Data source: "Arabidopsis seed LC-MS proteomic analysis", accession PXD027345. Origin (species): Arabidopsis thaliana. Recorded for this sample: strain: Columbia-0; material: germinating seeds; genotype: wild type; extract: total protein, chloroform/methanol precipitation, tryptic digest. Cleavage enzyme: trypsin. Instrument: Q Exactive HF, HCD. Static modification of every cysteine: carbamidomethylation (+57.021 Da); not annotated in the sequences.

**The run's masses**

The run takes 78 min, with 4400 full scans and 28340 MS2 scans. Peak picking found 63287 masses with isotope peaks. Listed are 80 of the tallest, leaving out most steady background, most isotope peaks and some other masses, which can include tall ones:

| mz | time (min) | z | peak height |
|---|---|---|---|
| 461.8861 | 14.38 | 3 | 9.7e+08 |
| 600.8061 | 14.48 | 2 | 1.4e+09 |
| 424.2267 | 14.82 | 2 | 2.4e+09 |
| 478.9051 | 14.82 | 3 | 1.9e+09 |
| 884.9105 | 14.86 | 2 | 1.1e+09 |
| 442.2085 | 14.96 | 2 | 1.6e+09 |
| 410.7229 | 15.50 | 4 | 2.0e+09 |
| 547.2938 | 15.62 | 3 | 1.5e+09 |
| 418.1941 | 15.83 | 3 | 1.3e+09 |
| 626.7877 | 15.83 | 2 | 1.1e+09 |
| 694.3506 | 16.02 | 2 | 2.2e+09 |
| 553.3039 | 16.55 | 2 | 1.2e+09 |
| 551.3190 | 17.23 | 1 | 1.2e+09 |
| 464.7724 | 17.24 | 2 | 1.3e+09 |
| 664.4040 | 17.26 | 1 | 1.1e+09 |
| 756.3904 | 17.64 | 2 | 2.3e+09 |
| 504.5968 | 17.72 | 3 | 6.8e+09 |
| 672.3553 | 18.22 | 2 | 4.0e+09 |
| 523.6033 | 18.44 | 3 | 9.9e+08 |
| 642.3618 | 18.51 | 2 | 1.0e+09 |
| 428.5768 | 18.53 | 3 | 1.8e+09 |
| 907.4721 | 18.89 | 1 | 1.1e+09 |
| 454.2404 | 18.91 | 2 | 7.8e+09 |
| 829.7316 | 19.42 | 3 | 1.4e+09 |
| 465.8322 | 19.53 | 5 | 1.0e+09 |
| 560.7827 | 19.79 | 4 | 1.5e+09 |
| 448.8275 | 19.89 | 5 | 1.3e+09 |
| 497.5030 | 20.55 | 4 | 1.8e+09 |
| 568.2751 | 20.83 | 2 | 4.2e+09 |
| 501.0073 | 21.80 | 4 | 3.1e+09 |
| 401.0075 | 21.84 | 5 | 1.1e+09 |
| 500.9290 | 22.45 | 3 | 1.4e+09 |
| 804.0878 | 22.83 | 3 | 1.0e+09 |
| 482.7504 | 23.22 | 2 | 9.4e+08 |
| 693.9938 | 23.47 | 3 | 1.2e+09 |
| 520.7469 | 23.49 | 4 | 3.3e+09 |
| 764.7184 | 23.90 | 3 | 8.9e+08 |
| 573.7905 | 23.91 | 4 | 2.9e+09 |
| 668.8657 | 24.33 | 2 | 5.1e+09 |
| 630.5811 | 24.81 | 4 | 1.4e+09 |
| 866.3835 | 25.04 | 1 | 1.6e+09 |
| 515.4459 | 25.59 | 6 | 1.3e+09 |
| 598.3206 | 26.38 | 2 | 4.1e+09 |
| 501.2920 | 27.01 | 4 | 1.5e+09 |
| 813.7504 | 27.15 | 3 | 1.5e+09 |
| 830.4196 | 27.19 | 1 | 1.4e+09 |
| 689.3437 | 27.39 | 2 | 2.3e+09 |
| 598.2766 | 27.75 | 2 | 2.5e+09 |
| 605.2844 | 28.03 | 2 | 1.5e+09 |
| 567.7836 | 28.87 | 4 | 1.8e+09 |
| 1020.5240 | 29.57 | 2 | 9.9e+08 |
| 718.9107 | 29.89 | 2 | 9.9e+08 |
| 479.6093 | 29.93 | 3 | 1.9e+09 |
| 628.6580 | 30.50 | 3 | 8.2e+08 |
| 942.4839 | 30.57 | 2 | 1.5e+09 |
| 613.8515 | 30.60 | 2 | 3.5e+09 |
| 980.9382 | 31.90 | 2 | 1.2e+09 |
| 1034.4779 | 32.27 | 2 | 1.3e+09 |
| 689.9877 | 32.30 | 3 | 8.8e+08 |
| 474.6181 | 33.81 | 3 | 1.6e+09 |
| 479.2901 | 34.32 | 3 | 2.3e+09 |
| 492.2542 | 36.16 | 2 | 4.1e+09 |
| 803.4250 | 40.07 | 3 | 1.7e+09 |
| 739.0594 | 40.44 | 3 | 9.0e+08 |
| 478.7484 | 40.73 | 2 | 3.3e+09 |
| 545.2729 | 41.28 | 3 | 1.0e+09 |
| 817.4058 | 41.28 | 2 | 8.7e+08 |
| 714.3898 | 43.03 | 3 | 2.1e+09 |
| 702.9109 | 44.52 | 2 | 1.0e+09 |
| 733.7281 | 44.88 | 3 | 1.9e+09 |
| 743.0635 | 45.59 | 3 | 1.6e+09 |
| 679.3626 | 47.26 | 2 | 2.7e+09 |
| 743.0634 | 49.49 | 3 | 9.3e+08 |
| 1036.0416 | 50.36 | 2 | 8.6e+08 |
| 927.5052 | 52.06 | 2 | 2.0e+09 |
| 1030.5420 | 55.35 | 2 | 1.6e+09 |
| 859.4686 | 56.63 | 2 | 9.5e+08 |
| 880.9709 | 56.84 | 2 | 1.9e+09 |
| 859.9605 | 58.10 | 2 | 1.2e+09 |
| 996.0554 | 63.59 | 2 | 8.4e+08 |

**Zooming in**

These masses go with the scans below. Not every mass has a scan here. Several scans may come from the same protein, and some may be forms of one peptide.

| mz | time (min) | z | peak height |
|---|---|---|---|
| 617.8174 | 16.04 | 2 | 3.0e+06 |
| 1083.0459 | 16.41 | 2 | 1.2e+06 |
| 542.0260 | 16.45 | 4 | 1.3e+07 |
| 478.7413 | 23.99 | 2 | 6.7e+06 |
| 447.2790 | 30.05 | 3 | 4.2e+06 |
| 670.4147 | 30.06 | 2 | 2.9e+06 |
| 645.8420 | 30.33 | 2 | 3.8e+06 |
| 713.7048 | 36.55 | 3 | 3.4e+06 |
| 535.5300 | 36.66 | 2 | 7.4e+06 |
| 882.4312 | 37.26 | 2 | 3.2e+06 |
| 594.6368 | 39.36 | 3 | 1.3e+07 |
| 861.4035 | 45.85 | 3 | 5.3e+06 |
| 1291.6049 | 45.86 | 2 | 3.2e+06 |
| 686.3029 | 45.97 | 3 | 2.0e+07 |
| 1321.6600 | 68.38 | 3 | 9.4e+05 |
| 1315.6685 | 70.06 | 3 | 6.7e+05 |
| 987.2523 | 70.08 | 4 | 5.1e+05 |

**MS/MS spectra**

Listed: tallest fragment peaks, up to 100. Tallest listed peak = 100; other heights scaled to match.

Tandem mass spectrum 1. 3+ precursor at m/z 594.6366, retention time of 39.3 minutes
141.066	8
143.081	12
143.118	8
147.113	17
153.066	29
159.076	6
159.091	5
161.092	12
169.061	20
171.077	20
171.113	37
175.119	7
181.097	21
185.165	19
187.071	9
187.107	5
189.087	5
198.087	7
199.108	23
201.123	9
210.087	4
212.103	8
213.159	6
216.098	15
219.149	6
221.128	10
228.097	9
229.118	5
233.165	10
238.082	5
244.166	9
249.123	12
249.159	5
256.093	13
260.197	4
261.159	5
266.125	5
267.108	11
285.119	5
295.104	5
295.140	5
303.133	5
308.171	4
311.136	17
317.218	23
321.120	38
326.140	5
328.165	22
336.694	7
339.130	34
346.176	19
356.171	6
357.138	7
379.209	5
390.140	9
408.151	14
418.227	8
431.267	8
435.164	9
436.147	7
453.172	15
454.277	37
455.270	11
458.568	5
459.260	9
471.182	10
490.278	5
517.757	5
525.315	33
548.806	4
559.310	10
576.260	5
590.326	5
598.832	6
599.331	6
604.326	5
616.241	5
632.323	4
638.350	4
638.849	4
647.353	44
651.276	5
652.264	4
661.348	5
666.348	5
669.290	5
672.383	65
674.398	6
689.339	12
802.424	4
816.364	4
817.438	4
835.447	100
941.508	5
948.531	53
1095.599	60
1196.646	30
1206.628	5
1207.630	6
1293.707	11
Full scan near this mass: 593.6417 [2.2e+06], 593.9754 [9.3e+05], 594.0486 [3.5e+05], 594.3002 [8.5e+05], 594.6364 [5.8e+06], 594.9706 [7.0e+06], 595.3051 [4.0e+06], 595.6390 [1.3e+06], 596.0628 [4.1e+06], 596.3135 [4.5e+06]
Plausible peptides:
- EGSTNPTFLYFAHGLK | very strong
Protein: Translationally-controlled tumor protein 1 (TCTP1, P31265)
Fragment matches:
  835.447 y7+
  672.383 y6+
  1095.599 y9+
  948.531 y8+
  647.353 y11++
  171.113 internal GL
  454.277 y4+
  525.315 y5+
  1196.646 y10+
  199.108 internal PT
  317.218 y3+
  328.165 internal PTF-H2O
  181.097 internal PT-H2O
  169.061 b2-H2O+
  171.077 internal ST-H2O
  346.176 internal PTF
  311.136 internal YF
  147.113 y1+
  216.098 internal TN
  256.093 b3-H2O+
  249.123 internal TF
  161.092 internal ST-CO
  1293.707 y11+
  233.165 internal FL-CO
  471.182 b5-H2O+
  221.128 internal TF-CO
  459.260 internal PTFL
  187.071 b2+
  418.227 y7++
  143.118 internal GL-CO
  212.103 internal NP
  336.694 y6++
  357.138 b4-H2O+
  198.087 internal TN-H2O
  159.076 a2+
  599.331 y10++ 13C
  598.832 y10++
  356.171 internal FAH
  669.290 b7-H2O+
  189.087 internal ST
  261.159 internal FL
  266.125 internal AHG
  379.209 internal AHGL
  638.849 y11-H2O++ 13C
  260.197 y2+
  308.171 internal HGL
  638.350 y11-H2O++

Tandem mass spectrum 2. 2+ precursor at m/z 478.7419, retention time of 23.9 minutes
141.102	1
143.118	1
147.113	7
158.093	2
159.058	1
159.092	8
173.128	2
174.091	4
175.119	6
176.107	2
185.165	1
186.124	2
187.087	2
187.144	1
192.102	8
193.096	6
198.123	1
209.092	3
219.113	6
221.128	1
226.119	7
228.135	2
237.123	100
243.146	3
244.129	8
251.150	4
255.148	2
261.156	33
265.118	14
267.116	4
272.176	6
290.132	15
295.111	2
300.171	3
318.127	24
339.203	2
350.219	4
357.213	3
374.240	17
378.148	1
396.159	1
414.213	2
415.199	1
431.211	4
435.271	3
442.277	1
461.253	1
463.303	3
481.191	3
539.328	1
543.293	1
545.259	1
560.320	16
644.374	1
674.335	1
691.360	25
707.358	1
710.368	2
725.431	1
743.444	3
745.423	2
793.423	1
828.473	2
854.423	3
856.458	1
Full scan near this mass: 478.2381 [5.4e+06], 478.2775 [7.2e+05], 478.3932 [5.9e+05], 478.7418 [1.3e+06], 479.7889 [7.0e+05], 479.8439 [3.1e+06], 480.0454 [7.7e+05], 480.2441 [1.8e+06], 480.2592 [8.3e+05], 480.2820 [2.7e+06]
Plausible peptides:
- TYMWINK picked at isotope +1 | very strong
Protein: AIG2-like protein A (AIG2LA, Q9FIX2)
Fragment matches:
  237.123 a2+
  261.156 y2+
  691.360 y5+
  318.127 internal MW
  374.240 y3+
  560.320 y4+
  290.132 internal MW-CO
  265.118 b2+
  159.092 W immonium
  244.129 y2-NH3+
  147.113 y1+
  272.176 internal WI-CO
  267.116 internal YM-CO
  431.211 internal MWI
  243.146 y2-H2O+
  854.423 y6+
  300.171 internal WI
  481.191 internal YMW
  357.213 y3-NH3+
  228.135 internal IN
  295.111 internal YM
  414.213 internal WIN
  543.293 y4-NH3+
  674.335 y5-NH3+
  396.159 b3+
  378.148 b3-H2O+

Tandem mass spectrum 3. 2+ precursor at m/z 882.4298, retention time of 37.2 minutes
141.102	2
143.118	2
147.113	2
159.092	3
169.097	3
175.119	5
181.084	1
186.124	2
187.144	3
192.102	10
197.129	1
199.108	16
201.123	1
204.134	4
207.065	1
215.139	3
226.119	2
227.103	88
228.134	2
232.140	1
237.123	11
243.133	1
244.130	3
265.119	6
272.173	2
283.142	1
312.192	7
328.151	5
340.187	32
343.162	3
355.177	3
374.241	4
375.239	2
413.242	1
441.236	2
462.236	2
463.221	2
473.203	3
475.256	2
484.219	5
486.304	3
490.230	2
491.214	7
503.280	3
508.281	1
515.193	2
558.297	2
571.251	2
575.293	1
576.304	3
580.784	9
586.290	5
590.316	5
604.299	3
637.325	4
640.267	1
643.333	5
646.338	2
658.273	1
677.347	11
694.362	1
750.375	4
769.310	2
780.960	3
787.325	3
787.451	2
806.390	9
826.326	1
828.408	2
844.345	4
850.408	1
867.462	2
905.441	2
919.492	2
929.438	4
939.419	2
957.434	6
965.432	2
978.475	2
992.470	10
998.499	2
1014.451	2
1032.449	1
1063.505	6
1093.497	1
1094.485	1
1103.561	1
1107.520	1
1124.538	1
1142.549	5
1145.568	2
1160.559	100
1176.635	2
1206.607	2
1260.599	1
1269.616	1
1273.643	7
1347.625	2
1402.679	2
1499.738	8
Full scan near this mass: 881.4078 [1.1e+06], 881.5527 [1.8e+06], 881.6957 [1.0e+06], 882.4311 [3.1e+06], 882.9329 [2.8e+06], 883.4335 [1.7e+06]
Plausible peptides:
- YTPEIPAWESSEGLGK | very strong
Protein: Cyclase-like protein 1 (CYCLASE1, Q93V74)
Fragment matches:
  1160.559 y11+
  227.103 internal PE
  340.187 internal PEI
  199.108 internal TP
  677.347 y7+
  237.123 a2+
  992.470 y9+
  806.390 y8+
  580.784 y11++
  1499.738 y14+
  1273.643 y12+
  491.214 b4+
  1063.505 y10+
  265.119 b2+
  1142.549 y11-H2O+
  484.219 internal PAWE
  590.316 y6+
  586.290 b5-H2O+
  328.151 internal TPE
  374.241 y4+
  204.134 y2+
  637.325 y12++
  750.375 y14++
  169.097 internal PA
  215.139 internal EI-CO
  604.299 b5+
  576.304 a5+
  503.280 y5+
  159.092 W immonium
  473.203 b4-H2O+
  355.177 internal PAW
  441.236 internal TPEI
  1402.679 y13+
  186.124 y2-H2O+
  571.251 internal PAWES
  147.113 y1+
  141.102 internal PA-CO
  463.221 a4+
  228.134 internal GLG
  243.133 internal EI

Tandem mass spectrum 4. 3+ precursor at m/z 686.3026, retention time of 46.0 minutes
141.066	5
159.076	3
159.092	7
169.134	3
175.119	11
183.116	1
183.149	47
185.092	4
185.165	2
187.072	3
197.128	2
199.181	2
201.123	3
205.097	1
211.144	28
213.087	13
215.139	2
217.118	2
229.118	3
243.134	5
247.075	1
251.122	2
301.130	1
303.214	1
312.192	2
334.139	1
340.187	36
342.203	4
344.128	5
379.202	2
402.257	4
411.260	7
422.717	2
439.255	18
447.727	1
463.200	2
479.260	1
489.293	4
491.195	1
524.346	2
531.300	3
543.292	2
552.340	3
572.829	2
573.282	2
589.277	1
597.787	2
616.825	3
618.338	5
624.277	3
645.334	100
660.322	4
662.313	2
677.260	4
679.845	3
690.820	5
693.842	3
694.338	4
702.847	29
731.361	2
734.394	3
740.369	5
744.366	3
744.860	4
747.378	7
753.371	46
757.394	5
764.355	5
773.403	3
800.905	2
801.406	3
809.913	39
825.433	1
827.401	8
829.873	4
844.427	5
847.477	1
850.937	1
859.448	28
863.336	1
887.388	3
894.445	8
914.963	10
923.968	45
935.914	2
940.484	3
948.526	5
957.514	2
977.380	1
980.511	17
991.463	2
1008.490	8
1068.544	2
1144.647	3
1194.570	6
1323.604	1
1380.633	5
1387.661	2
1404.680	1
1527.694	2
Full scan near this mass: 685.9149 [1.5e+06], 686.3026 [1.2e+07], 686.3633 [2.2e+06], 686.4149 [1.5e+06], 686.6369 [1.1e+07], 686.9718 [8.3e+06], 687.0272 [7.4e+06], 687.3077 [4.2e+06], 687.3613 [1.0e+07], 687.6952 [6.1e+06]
Plausible peptides:
- ADPDMFGEWNFEEWKR | strong
Protein: AIG2-like protein A (AIG2LA, Q9FIX2)
Fragment matches:
  175.119 y1+
  894.445 y6+
  1008.490 y7+
  159.092 W immonium
  747.378 y5+
  1194.570 y8+
  690.820 y10++
  764.355 y11++
  1380.633 y10+
  618.338 y4+
  677.260 b6+
  829.873 y12++
  489.293 y3+
  887.388 y13++
  159.076 a2+
  187.072 b2+
  624.277 y14+++
  597.787 y8++
  662.313 y9++
  935.914 y14++
  991.463 y7-NH3+
  1527.694 y11+
  589.277 y8-NH3++
  447.727 y6++
  1323.604 y9+
  303.214 y2+

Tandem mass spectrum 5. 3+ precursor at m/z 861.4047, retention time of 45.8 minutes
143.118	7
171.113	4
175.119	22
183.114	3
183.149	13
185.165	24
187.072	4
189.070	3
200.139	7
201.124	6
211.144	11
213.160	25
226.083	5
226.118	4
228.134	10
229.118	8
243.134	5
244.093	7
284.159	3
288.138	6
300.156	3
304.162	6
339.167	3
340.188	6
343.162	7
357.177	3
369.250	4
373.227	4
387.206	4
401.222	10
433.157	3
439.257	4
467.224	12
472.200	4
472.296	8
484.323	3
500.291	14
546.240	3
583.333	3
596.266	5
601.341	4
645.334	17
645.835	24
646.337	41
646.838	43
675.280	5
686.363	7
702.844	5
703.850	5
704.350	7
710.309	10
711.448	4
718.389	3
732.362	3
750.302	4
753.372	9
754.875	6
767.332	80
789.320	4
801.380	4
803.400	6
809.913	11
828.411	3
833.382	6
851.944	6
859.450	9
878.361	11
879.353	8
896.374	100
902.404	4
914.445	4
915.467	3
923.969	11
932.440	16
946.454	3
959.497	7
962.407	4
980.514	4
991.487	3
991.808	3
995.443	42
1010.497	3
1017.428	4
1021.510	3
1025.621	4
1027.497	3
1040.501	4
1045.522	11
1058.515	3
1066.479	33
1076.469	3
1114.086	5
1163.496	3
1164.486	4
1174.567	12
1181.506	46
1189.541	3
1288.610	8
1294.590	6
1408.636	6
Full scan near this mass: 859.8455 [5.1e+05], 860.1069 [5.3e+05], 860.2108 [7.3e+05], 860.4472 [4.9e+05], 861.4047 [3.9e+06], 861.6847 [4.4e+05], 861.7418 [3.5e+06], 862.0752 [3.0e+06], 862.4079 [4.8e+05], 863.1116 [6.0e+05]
Plausible peptides:
- VLMGVTSDELENLDAVEGNEYER | very strong
Protein: AIG2-like protein A (AIG2LA, Q9FIX2)
Fragment matches:
  896.374 y7+
  767.332 y6+
  1181.506 y10+
  995.443 y8+
  1066.479 y9+
  213.160 b2+
  185.165 a2+
  175.119 y1+
  932.440 b9+
  500.291 b5+
  1174.567 b11+
  467.224 y3+
  1045.522 b10+
  878.361 y7-H2O+
  710.309 y5+
  228.134 internal NL
  401.222 b4+
  229.118 internal LD
  1288.610 b12+
  879.353 y7-NH3+
  472.296 a5+
  200.139 internal NL-CO
  244.093 internal EN
  343.162 internal NLD
  143.118 internal AV-CO
  1408.636 y12+
  1294.590 y11+
  803.400 b8+
  201.124 internal VT
  304.162 y2+
  288.138 internal MGV
  226.083 internal EN-H2O
  596.266 y4+
  243.134 internal EL
  601.341 b6+
  1164.486 y10-NH3+
  187.072 internal DA
  750.302 y6-NH3+
  171.113 internal AV
  373.227 a4+
  357.177 internal LEN
  433.157 internal TSDE
  189.070 internal MG
  1163.496 y10-H2O+
  300.156 internal LDA
  583.333 b6-H2O+
  183.114 internal VT-H2O
  339.167 internal LEN-H2O

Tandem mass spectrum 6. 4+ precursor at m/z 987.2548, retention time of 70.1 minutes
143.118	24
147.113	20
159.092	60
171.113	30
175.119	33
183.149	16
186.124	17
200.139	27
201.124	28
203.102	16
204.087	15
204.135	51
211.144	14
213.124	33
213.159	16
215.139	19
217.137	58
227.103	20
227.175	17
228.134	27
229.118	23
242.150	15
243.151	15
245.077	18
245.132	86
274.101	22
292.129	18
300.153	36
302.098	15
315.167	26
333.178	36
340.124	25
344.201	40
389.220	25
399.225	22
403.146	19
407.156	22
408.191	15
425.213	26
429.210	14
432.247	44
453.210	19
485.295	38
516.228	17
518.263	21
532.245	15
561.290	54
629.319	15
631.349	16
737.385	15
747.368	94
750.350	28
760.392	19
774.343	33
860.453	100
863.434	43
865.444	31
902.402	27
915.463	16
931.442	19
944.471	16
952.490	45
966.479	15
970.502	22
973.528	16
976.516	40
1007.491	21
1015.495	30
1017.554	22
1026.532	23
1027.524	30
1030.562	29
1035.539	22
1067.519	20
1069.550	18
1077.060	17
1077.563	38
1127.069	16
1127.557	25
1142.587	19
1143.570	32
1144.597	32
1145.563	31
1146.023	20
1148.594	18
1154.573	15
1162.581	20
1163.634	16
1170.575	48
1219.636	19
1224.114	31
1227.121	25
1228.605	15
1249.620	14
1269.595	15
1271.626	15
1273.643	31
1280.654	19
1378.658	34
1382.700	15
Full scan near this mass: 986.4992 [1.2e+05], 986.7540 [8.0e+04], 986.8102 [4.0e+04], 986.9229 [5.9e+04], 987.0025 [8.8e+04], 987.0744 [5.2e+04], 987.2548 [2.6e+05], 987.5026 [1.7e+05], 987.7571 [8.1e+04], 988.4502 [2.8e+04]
Plausible peptides:
- MLVYQDLLTGDELLSDSFPYKEIENGILWEVEGK picked at isotope +2 | very strong
Protein: Translationally-controlled tumor protein 1 (TCTP1, P31265)
Fragment matches:
  860.453 y7+
  747.368 y6+
  245.132 b2+
  159.092 W immonium
  217.137 a2+
  561.290 y5+
  204.135 y2+
  1170.575 y20++
  952.490 y16++
  432.247 y4+
  863.434 b7+
  976.516 b8+
  344.201 b3+
  1077.563 b9+
  333.178 y3+
  1378.658 b12+
  1144.597 y10+
  1273.643 y11+
  171.113 internal GI
  1030.562 y9+
  750.350 b6+
  201.124 internal LS
  315.167 y3-H2O+
  389.220 internal PYK
  1227.121 y21++
  143.118 internal GI-CO
  229.118 internal DL
  407.156 internal YQD
  274.101 internal TGD
  518.263 internal PYKE
  147.113 y1+
  215.139 internal LT
  403.146 internal TGDE
  760.392 internal PYKEIE
  1069.550 y18++
  245.077 internal DE
  292.129 internal YQ
  227.175 internal LL
  186.124 y2-H2O+
  631.349 internal PYKEI
  973.528 y8+
  1127.069 y19++
  213.159 internal LV
  408.191 internal FPY
  302.098 internal GDE
  1249.620 b11+

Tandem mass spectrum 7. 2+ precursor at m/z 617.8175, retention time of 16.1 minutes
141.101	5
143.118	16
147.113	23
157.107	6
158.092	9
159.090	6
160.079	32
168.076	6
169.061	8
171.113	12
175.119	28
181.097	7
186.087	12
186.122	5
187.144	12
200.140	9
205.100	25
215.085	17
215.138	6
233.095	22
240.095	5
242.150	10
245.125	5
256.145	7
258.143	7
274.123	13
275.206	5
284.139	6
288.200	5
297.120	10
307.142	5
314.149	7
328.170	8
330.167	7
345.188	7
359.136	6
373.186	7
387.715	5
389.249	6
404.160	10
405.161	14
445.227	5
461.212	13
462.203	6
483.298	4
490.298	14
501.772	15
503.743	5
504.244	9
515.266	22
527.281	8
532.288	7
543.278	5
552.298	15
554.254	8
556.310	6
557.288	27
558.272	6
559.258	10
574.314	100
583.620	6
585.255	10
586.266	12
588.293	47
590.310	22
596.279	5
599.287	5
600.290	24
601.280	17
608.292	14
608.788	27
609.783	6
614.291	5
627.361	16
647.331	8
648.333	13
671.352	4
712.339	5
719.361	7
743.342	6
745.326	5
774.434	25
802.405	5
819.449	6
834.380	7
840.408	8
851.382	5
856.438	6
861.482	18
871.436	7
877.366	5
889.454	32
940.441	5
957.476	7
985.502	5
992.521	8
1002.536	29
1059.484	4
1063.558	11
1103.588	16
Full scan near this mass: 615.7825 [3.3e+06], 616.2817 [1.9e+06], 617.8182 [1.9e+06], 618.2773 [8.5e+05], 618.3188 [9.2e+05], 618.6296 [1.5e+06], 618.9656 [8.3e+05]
Plausible peptides:
- MTLDFHTNKK | very strong
Protein: Small ribosomal subunit protein eS17z (RPS17A, P49205) (or a close relative)
Fragment matches:
  889.454 y7+
  1002.536 y8+
  774.434 y6+
  205.100 a2+
  147.113 y1+
  233.095 b2+
  215.085 b2-H2O+
  627.361 y5+
  1103.588 y9+
  501.772 y8++
  552.298 y9++
  490.298 y4+
  461.212 b4+
  328.170 b3-H2O+
  871.436 y7-H2O+
  330.167 internal TLD
  389.249 y3+
  445.227 y7++
  985.502 y8-NH3+
  745.326 b6+
  275.206 y2+
  387.715 y6++

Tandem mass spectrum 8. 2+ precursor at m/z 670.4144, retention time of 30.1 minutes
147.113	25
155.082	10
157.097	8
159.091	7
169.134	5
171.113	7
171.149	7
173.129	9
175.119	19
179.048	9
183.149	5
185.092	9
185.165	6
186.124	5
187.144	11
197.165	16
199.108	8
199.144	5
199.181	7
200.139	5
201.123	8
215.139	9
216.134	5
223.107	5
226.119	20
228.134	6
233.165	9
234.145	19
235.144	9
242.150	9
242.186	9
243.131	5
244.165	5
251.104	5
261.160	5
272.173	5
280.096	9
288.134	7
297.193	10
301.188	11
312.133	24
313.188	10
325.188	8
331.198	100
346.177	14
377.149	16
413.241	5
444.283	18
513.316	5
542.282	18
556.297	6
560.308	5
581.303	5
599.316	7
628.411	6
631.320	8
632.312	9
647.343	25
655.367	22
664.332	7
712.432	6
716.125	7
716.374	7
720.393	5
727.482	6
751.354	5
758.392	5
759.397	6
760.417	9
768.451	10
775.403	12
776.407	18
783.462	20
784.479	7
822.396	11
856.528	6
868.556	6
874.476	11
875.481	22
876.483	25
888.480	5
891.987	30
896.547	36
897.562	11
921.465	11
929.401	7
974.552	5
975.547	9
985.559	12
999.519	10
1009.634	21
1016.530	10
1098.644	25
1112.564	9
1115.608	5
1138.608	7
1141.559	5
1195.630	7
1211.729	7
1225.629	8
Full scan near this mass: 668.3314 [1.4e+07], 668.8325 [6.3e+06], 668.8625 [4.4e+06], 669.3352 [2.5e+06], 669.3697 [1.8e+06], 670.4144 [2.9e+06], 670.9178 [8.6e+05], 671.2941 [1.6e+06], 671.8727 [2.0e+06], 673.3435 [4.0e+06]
Plausible peptides:
- KILEEVAIIPSK | very strong
Protein: Small ribosomal subunit protein eS17z (RPS17A, P49205) (or a close relative)
Fragment matches:
  331.198 y3+
  896.547 b8+
  1098.644 y10+
  147.113 y1+
  1009.634 b9+
  783.462 b7+
  234.145 y2+
  444.283 y4+
  985.559 y9+
  313.188 y3-H2O+
  242.186 b2+
  1211.729 y11+
  856.528 y8+
  868.556 a8+
  712.432 b6+
  727.482 y7+
  628.411 y6+
  413.241 internal EVAI
  216.134 y2-H2O+

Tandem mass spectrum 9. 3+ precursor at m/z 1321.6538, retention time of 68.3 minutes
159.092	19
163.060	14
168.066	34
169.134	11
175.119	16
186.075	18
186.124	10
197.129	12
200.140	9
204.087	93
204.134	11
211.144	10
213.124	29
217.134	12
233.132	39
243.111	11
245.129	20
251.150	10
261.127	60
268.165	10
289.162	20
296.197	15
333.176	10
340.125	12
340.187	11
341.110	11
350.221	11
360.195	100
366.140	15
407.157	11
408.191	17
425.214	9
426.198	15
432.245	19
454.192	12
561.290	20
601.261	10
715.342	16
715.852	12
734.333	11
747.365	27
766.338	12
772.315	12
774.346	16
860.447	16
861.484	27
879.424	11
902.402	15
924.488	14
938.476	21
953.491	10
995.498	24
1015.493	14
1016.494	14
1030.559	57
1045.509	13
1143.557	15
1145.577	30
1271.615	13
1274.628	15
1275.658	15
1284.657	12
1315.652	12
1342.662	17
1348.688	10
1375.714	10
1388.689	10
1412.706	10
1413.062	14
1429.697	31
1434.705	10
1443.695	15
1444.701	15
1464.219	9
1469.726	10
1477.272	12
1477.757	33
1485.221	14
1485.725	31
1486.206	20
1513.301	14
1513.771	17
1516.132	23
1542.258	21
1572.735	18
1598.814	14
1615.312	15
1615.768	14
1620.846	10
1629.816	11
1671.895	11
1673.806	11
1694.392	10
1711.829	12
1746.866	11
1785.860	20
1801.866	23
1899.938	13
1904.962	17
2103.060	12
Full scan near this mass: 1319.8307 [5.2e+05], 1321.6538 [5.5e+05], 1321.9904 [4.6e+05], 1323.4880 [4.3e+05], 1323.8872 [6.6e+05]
Plausible peptides:
- M(+15.99)LVYQDLLTGDELLSDSFPYKEIEN(+0.98)GILWEVEGK picked at isotope +2 | strong
Protein: Translationally-controlled tumor protein 1 (TCTP1, P31265)
Fragment matches:
  360.195 b3+
  261.127 b2+
  1030.559 y9+
  233.132 a2+
  1485.725 b26-H2O++
  1145.577 y10+
  747.365 y6+
  1542.258 b27-H2O++
  561.290 y5+
  1486.206 b26-NH3++
  159.092 W immonium
  432.245 y4+
  408.191 internal FPY
  1904.962 y16+
  860.447 y7+
  1275.658 y22-NH3++
  296.197 b3-CH4SO+
  1274.628 y11+
  1485.221 y26++
  1598.814 b28-H2O++
  766.338 b6+
  197.129 b2-CH4SO+
  879.424 b7+
  407.157 internal YQD
  204.134 y2+
  1434.705 y25++
  1620.846 b14+
  1348.688 y23++
  333.176 y3+
  186.124 y2-H2O+

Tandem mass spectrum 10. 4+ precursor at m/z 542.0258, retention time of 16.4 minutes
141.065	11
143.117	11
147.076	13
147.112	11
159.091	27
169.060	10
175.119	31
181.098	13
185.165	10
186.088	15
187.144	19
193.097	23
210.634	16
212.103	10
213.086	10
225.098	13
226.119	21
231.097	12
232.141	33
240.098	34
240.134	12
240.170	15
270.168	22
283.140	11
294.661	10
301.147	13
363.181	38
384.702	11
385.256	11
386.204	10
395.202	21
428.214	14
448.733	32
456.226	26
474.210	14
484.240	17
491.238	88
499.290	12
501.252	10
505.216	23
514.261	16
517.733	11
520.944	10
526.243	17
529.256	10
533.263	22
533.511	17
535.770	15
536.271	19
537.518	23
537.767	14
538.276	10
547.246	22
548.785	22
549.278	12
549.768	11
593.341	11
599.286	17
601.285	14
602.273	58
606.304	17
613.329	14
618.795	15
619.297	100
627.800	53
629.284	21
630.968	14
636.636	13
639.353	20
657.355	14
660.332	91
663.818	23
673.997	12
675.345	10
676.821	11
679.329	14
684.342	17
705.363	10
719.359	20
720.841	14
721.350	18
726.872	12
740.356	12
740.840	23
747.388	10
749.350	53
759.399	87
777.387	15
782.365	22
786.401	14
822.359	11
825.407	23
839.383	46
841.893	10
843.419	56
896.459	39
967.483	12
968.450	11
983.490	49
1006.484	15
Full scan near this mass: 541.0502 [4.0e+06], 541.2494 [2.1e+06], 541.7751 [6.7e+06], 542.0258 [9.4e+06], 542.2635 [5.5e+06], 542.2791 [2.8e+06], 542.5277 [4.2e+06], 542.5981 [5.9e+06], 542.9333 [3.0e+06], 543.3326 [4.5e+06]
Plausible peptides:
- KKPQGQGNDDISHVLREDQ picked at isotope +1 | very strong
Protein: AIG2-like protein A (AIG2LA, Q9FIX2)
Fragment matches:
  660.332 y5+
  759.399 y6+
  749.350 y13++
  983.490 y8+
  896.459 y7+
  448.733 y7++
  663.818 y11++
  537.518 parent-NH3++++
  740.840 y13-NH3++
  547.246 y4+
  548.785 y9++
  270.168 b5++
  721.350 y12++ 13C
  606.304 y10++
  526.243 b10-NH3++
  514.261 internal LRED
  240.170 b2-NH3+
  537.767 parent-NH3++++ 13C
  720.841 y12++
  679.329 y18+++
  147.076 y1+
  636.636 y17+++
  283.140 internal PQG
  841.893 y15++

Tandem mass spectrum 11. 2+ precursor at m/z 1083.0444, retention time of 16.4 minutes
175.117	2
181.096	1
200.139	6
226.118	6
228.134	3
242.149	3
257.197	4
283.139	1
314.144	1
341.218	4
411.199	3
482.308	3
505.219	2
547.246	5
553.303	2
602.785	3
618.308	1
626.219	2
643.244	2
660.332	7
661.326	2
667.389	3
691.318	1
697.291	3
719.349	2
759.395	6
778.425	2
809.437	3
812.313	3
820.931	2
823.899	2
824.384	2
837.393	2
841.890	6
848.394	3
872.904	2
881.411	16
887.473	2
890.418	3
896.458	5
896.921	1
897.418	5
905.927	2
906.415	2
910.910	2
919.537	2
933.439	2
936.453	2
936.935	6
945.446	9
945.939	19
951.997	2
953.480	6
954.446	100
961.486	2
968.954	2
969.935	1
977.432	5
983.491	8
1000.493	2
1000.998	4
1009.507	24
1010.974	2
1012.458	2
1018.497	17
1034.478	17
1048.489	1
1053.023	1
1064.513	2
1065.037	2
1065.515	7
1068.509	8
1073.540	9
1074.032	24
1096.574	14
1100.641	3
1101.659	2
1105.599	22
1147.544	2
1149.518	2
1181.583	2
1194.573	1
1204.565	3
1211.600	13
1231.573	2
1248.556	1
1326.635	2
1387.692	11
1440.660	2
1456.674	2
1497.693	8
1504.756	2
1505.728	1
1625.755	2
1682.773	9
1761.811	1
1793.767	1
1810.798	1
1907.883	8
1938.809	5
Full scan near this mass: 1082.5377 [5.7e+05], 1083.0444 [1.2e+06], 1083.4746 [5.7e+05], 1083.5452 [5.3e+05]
Plausible peptides:
- KKPQGQGNDDISHVLREDQ picked at isotope +1 | very strong
Protein: AIG2-like protein A (AIG2LA, Q9FIX2)
Fragment matches:
  954.446 y17++
  1074.032 parent-NH3++
  1009.507 b18++
  945.939 y17-NH3++
  1018.497 y18++
  1096.574 y9+
  1211.600 y10+
  945.446 y17-H2O++
  1682.773 y15+
  1073.540 parent-H2O++
  983.491 y8+
  1068.509 b10+
  1907.883 y17+
  1497.693 y13+
  660.332 y5+
  953.480 b9+
  759.395 y6+
  841.890 y15++
  226.118 internal PQ
  547.246 y4+
  896.458 y7+
  897.418 y16-H2O++ 13C
  257.197 b2+
  1000.998 b18-NH3++
  411.199 internal PQGQ
  667.389 b6+
  482.308 b4+
  1326.635 y11+
  1181.583 b11+
  1625.755 y14+
  905.927 y16++
  1440.660 y12+
  951.997 b17++
  887.473 b16++
  1504.756 b14+
  936.453 b9-NH3+
  1000.493 b18-H2O++
  283.139 internal PQG
  1194.573 y10-NH3+
  314.144 internal QGQ
  896.921 y16-H2O++

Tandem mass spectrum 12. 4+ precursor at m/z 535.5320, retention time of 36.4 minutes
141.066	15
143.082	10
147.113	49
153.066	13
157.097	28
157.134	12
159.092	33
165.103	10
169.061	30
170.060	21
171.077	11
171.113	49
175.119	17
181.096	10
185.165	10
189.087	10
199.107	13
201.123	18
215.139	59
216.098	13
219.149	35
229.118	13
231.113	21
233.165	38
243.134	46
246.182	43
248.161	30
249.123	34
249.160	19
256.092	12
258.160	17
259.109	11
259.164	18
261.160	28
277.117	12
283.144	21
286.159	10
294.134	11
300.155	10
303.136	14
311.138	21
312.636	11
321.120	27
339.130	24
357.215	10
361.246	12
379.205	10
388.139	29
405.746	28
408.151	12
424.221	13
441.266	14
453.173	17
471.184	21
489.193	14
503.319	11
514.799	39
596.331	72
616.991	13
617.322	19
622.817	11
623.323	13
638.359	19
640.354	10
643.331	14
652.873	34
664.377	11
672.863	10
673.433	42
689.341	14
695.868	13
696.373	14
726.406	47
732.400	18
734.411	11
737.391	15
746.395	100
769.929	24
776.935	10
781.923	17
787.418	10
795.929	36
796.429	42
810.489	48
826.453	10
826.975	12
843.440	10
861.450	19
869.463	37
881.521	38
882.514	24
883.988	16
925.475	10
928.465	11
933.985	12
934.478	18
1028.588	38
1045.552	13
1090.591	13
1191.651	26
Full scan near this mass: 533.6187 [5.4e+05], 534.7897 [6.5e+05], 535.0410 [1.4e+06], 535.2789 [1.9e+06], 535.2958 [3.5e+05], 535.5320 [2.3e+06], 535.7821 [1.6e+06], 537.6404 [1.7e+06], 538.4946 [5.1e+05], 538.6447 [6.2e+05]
Plausible peptides:
- EGSTNPTFLYFAHGLKEVK picked at isotope +1 | very strong
Protein: Translationally-controlled tumor protein 1 (TCTP1, P31265)
Fragment matches:
  596.331 y10++
  147.113 y1+
  810.489 y7+
  726.406 y12++
  246.182 y2+
  514.799 y9++
  881.521 y8+
  1028.588 y9+
  652.873 y11++
  169.061 b2-H2O+
  405.746 y7++
  1191.651 y10+
  471.184 b5-H2O+
  489.193 b5+
  441.266 y8++
  424.221 internal FLY
  256.092 b3-H2O+
  503.319 y4+
  357.215 y3-H2O+
  776.935 y13++

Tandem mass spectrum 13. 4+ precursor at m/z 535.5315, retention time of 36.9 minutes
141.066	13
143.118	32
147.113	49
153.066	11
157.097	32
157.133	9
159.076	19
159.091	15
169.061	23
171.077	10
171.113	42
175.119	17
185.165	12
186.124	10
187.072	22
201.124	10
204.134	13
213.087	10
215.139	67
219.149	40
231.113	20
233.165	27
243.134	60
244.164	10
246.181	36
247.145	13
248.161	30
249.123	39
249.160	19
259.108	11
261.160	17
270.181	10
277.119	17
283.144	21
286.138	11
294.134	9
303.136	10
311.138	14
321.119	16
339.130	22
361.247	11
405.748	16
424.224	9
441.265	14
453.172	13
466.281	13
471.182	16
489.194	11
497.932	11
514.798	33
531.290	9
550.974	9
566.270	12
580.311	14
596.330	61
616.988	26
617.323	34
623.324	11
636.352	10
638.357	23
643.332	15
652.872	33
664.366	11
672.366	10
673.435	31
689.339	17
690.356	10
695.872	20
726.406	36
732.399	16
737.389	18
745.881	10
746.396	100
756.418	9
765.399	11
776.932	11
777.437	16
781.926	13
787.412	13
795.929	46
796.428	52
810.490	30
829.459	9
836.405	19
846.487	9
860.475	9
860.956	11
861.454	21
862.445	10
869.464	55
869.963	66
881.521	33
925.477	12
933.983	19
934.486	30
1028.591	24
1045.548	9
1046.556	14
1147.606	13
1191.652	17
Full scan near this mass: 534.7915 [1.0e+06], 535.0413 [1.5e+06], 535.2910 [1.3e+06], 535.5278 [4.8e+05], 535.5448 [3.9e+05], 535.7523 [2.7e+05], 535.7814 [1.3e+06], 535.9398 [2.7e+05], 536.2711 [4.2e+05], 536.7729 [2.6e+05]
Plausible peptides:
- EGSTNPTFLYFAHGLKEVK picked at isotope +1 | very strong
Protein: Translationally-controlled tumor protein 1 (TCTP1, P31265)
Fragment matches:
  596.330 y10++
  147.113 y1+
  246.181 y2+
  726.406 y12++
  514.798 y9++
  652.872 y11++
  881.521 y8+
  810.490 y7+
  1028.591 y9+
  169.061 b2-H2O+
  187.072 b2+
  159.076 a2+
  1191.652 y10+
  777.437 y13++ 13C
  405.748 y7++
  471.182 b5-H2O+
  441.265 y8++
  776.932 y13++
  489.194 b5+
  424.224 internal FLY

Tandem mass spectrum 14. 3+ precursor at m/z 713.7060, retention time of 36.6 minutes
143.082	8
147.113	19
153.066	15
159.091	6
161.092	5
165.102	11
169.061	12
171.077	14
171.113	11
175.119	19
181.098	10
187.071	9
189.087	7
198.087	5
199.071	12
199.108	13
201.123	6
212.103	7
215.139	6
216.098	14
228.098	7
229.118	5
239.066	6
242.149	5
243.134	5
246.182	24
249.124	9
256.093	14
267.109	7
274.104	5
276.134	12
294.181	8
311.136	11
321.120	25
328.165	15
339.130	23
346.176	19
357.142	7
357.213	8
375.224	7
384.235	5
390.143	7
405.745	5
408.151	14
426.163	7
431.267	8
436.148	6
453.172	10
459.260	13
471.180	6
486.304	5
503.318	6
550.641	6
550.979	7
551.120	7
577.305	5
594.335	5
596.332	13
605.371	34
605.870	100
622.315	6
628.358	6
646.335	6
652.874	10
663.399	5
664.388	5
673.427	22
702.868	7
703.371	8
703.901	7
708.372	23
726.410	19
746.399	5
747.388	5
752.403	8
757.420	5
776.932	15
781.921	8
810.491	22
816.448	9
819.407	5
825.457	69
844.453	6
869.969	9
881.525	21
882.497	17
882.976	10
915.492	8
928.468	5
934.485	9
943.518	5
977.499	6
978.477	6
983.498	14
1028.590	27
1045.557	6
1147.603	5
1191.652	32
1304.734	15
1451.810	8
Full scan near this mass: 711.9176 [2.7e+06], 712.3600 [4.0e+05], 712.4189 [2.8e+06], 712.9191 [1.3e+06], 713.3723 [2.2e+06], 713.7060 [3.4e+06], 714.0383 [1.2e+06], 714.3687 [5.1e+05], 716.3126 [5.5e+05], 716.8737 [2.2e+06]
Plausible peptides:
- EGSTNPTFLYFAHGLKEVK picked at isotope +1 | very strong
Protein: Translationally-controlled tumor protein 1 (TCTP1, P31265)
Fragment matches:
  825.457 y14++
  1191.652 y10+
  1028.590 y9+
  246.182 y2+
  810.491 y7+
  673.427 y6+
  881.525 y8+
  346.176 internal PTF
  147.113 y1+
  726.410 y12++
  1304.734 y11+
  776.932 y13++
  328.165 internal PTF-H2O
  256.093 b3-H2O+
  459.260 internal PTFL
  596.332 y10++
  169.061 b2-H2O+
  652.874 y11++
  187.071 b2+
  816.448 y14-H2O++
  1451.810 y12+
  357.213 y3-H2O+
  357.142 b4-H2O+
  375.224 y3+
  503.318 y4+
  471.180 b5-H2O+
  405.745 y7++
  274.104 b3+

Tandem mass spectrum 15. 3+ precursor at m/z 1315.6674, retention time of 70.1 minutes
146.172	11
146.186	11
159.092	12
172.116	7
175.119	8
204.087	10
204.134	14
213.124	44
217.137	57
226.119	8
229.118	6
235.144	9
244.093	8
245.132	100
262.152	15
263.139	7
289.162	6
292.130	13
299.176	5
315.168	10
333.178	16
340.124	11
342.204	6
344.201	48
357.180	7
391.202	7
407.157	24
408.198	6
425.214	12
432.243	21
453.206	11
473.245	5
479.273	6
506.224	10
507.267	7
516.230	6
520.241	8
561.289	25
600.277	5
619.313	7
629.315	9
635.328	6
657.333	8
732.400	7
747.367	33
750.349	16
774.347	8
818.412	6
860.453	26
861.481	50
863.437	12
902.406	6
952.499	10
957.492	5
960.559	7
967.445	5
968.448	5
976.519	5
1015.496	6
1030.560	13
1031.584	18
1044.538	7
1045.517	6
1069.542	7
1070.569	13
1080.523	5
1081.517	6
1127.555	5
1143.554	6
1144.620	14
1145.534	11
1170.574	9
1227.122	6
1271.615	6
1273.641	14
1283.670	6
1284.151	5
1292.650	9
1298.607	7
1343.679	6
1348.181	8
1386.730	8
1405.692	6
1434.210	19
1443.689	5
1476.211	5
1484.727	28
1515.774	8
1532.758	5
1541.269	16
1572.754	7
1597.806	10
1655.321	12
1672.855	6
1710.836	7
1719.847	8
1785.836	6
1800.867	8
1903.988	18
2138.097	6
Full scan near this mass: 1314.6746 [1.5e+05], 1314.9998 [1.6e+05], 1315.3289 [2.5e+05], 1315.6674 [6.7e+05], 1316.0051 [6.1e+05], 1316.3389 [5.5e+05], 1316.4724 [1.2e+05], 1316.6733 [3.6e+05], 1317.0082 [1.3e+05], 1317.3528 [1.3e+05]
Plausible peptides:
- MLVYQDLLTGDELLSDSFPYKEIENGILWEVEGK picked at isotope +1 | very strong
Protein: Translationally-controlled tumor protein 1 (TCTP1, P31265)
Fragment matches:
  245.132 b2+
  217.137 a2+
  344.201 b3+
  747.367 y6+
  1484.727 y26++
  860.453 y7+
  561.289 y5+
  407.157 internal YQD
  432.243 y4+
  1434.210 y25++
  1903.988 y16+
  1541.269 y27++
  333.178 y3+
  750.349 b6+
  204.134 y2+
  1273.641 y11+
  1030.560 y9+
  292.130 internal YQ
  863.437 b7+
  1655.321 y29++
  159.092 W immonium
  1597.806 y28++
  315.168 y3-H2O+
  952.499 y16++
  506.224 internal VYQD
  235.144 internal VY-CO
  1170.574 y20++
  1515.774 y13+
  520.241 internal YQDL
  1348.181 y23++
  1386.730 y12+
  1800.867 y31++
  244.093 internal QD
  263.139 internal VY
  1069.542 y18++
  1710.836 y30-NH3++
  357.180 internal QDL
  507.267 b4+
  229.118 internal DL
  479.273 a4+
  1227.122 y21++
  2138.097 y18+
  342.204 internal DLL
  1405.692 y24++
  1283.670 y22++
  635.328 b5+
  1532.758 y27-NH3++
  1476.211 y26-NH3++
  976.519 b8+

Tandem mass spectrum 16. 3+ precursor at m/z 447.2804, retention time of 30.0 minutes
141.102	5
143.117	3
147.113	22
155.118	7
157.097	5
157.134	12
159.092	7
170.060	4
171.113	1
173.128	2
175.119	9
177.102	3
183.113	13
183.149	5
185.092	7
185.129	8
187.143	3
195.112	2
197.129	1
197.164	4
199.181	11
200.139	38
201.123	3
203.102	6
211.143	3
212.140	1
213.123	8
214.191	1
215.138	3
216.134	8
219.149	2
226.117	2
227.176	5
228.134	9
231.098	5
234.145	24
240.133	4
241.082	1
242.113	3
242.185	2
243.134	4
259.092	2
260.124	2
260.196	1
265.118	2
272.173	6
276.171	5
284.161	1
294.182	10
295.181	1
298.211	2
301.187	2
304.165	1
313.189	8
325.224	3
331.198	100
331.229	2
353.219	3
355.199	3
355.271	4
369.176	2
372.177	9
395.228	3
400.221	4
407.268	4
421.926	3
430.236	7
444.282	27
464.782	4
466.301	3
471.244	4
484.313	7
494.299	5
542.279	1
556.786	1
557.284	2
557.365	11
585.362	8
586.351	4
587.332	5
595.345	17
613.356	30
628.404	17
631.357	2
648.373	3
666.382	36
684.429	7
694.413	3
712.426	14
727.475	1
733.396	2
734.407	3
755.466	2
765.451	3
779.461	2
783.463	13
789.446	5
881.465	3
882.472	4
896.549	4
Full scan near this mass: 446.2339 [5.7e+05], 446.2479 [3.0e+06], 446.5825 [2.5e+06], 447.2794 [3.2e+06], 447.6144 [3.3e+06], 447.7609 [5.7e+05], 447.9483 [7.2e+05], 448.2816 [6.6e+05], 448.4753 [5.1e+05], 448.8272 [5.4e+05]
The same neutral mass as scan 8, in a different charge state and at about the same time. The peaks in common include scan 8's b7+, b8+, y1+, y2+, y3+, y4+, y6+ and y7+.
Plausible peptides:
- KILEEVAIIPSK | very strong
Protein: Small ribosomal subunit protein eS17z (RPS17A, P49205) (or a close relative)
Fragment matches:
  331.198 y3+
  613.356 b5+
  444.282 y4+
  234.145 y2+
  147.113 y1+
  595.345 b5-H2O+
  628.404 y6+
  712.426 b6+
  783.463 b7+
  157.134 internal AI-CO
  557.365 y5+
  199.181 internal IL-CO
  372.177 internal LEE
  585.362 a5+
  313.189 y3-H2O+
  185.129 internal AI
  216.134 y2-H2O+
  185.092 internal PS
  484.313 b4+
  684.429 a6+
  231.098 internal EE-CO
  227.176 internal IL
  157.097 y3-H2O++
  183.149 internal IP-CO
  471.244 internal LEEV
  243.134 internal LE
  896.549 b8+
  355.271 b3+
  215.138 internal LE-CO
  143.117 internal VA-CO
  694.413 b6-H2O+
  466.301 b4-H2O+
  211.143 internal IP
  765.451 b7-H2O+
  259.092 internal EE
  242.185 b2+
  755.466 a7+
  298.211 internal AII
  171.113 internal VA
  241.082 internal EE-H2O
  214.191 a2+
  727.475 y7+
Likely interfering peptide: NLATSLFK, 2+, precursor 447.26. Ions: b2+ 228.134, y2+ 294.182, b4+ 400.221, y3+ 407.268, y4+ 494.299, y6+ 666.382, y7+ 779.461

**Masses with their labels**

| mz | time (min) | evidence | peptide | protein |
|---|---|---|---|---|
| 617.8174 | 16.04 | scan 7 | MTLDFHTNKK | RPS17A (or a close relative) |
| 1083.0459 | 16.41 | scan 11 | KKPQGQGNDDISHVLREDQ picked at isotope +1 | AIG2LA |
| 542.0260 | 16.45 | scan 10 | KKPQGQGNDDISHVLREDQ picked at isotope +1 | AIG2LA |
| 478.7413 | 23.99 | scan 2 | TYMWINK picked at isotope +1 | AIG2LA |
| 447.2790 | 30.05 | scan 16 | KILEEVAIIPSK | RPS17A (or a close relative) |
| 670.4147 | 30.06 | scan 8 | KILEEVAIIPSK | RPS17A (or a close relative) |
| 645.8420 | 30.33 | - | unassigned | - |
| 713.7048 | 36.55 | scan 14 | EGSTNPTFLYFAHGLKEVK picked at isotope +1 | TCTP1 |
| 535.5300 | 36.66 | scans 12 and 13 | EGSTNPTFLYFAHGLKEVK picked at isotope +1 | TCTP1 |
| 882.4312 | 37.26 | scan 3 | YTPEIPAWESSEGLGK | CYCLASE1 |
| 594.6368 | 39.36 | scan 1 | EGSTNPTFLYFAHGLK | TCTP1 |
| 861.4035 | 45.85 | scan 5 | VLMGVTSDELENLDAVEGNEYER | AIG2LA |
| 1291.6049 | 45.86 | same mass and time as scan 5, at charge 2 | VLMGVTSDELENLDAVEGNEYER | AIG2LA |
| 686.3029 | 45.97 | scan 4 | ADPDMFGEWNFEEWKR | AIG2LA |
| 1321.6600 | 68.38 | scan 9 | M(+15.99)LVYQDLLTGDELLSDSFPYKEIEN(+0.98)GILWEVEGK picked at isotope +2 | TCTP1 |
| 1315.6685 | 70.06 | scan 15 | MLVYQDLLTGDELLSDSFPYKEIENGILWEVEGK picked at isotope +1 | TCTP1 |
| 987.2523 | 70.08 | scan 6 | MLVYQDLLTGDELLSDSFPYKEIENGILWEVEGK picked at isotope +2 | TCTP1 |

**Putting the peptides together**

- Scans 1, 6, 9, 12, 13, 14 and 15: 3 peptides of Translationally-controlled tumor protein 1 (TCTP1, P31265). These scans cover residues 1-34 and 149-167 of its 168 residues.
- Scans 2, 4, 5, 10 and 11: 4 peptides of AIG2-like protein A (AIG2LA, Q9FIX2). These scans cover residues 67-89, 107-129 and 147-165 of its 165 residues.
- Scans 7, 8 and 16: 2 peptides of Small ribosomal subunit protein eS17z (RPS17A, P49205). These scans cover residues 24-44 of its 141 residues. Each could also come from a close relative.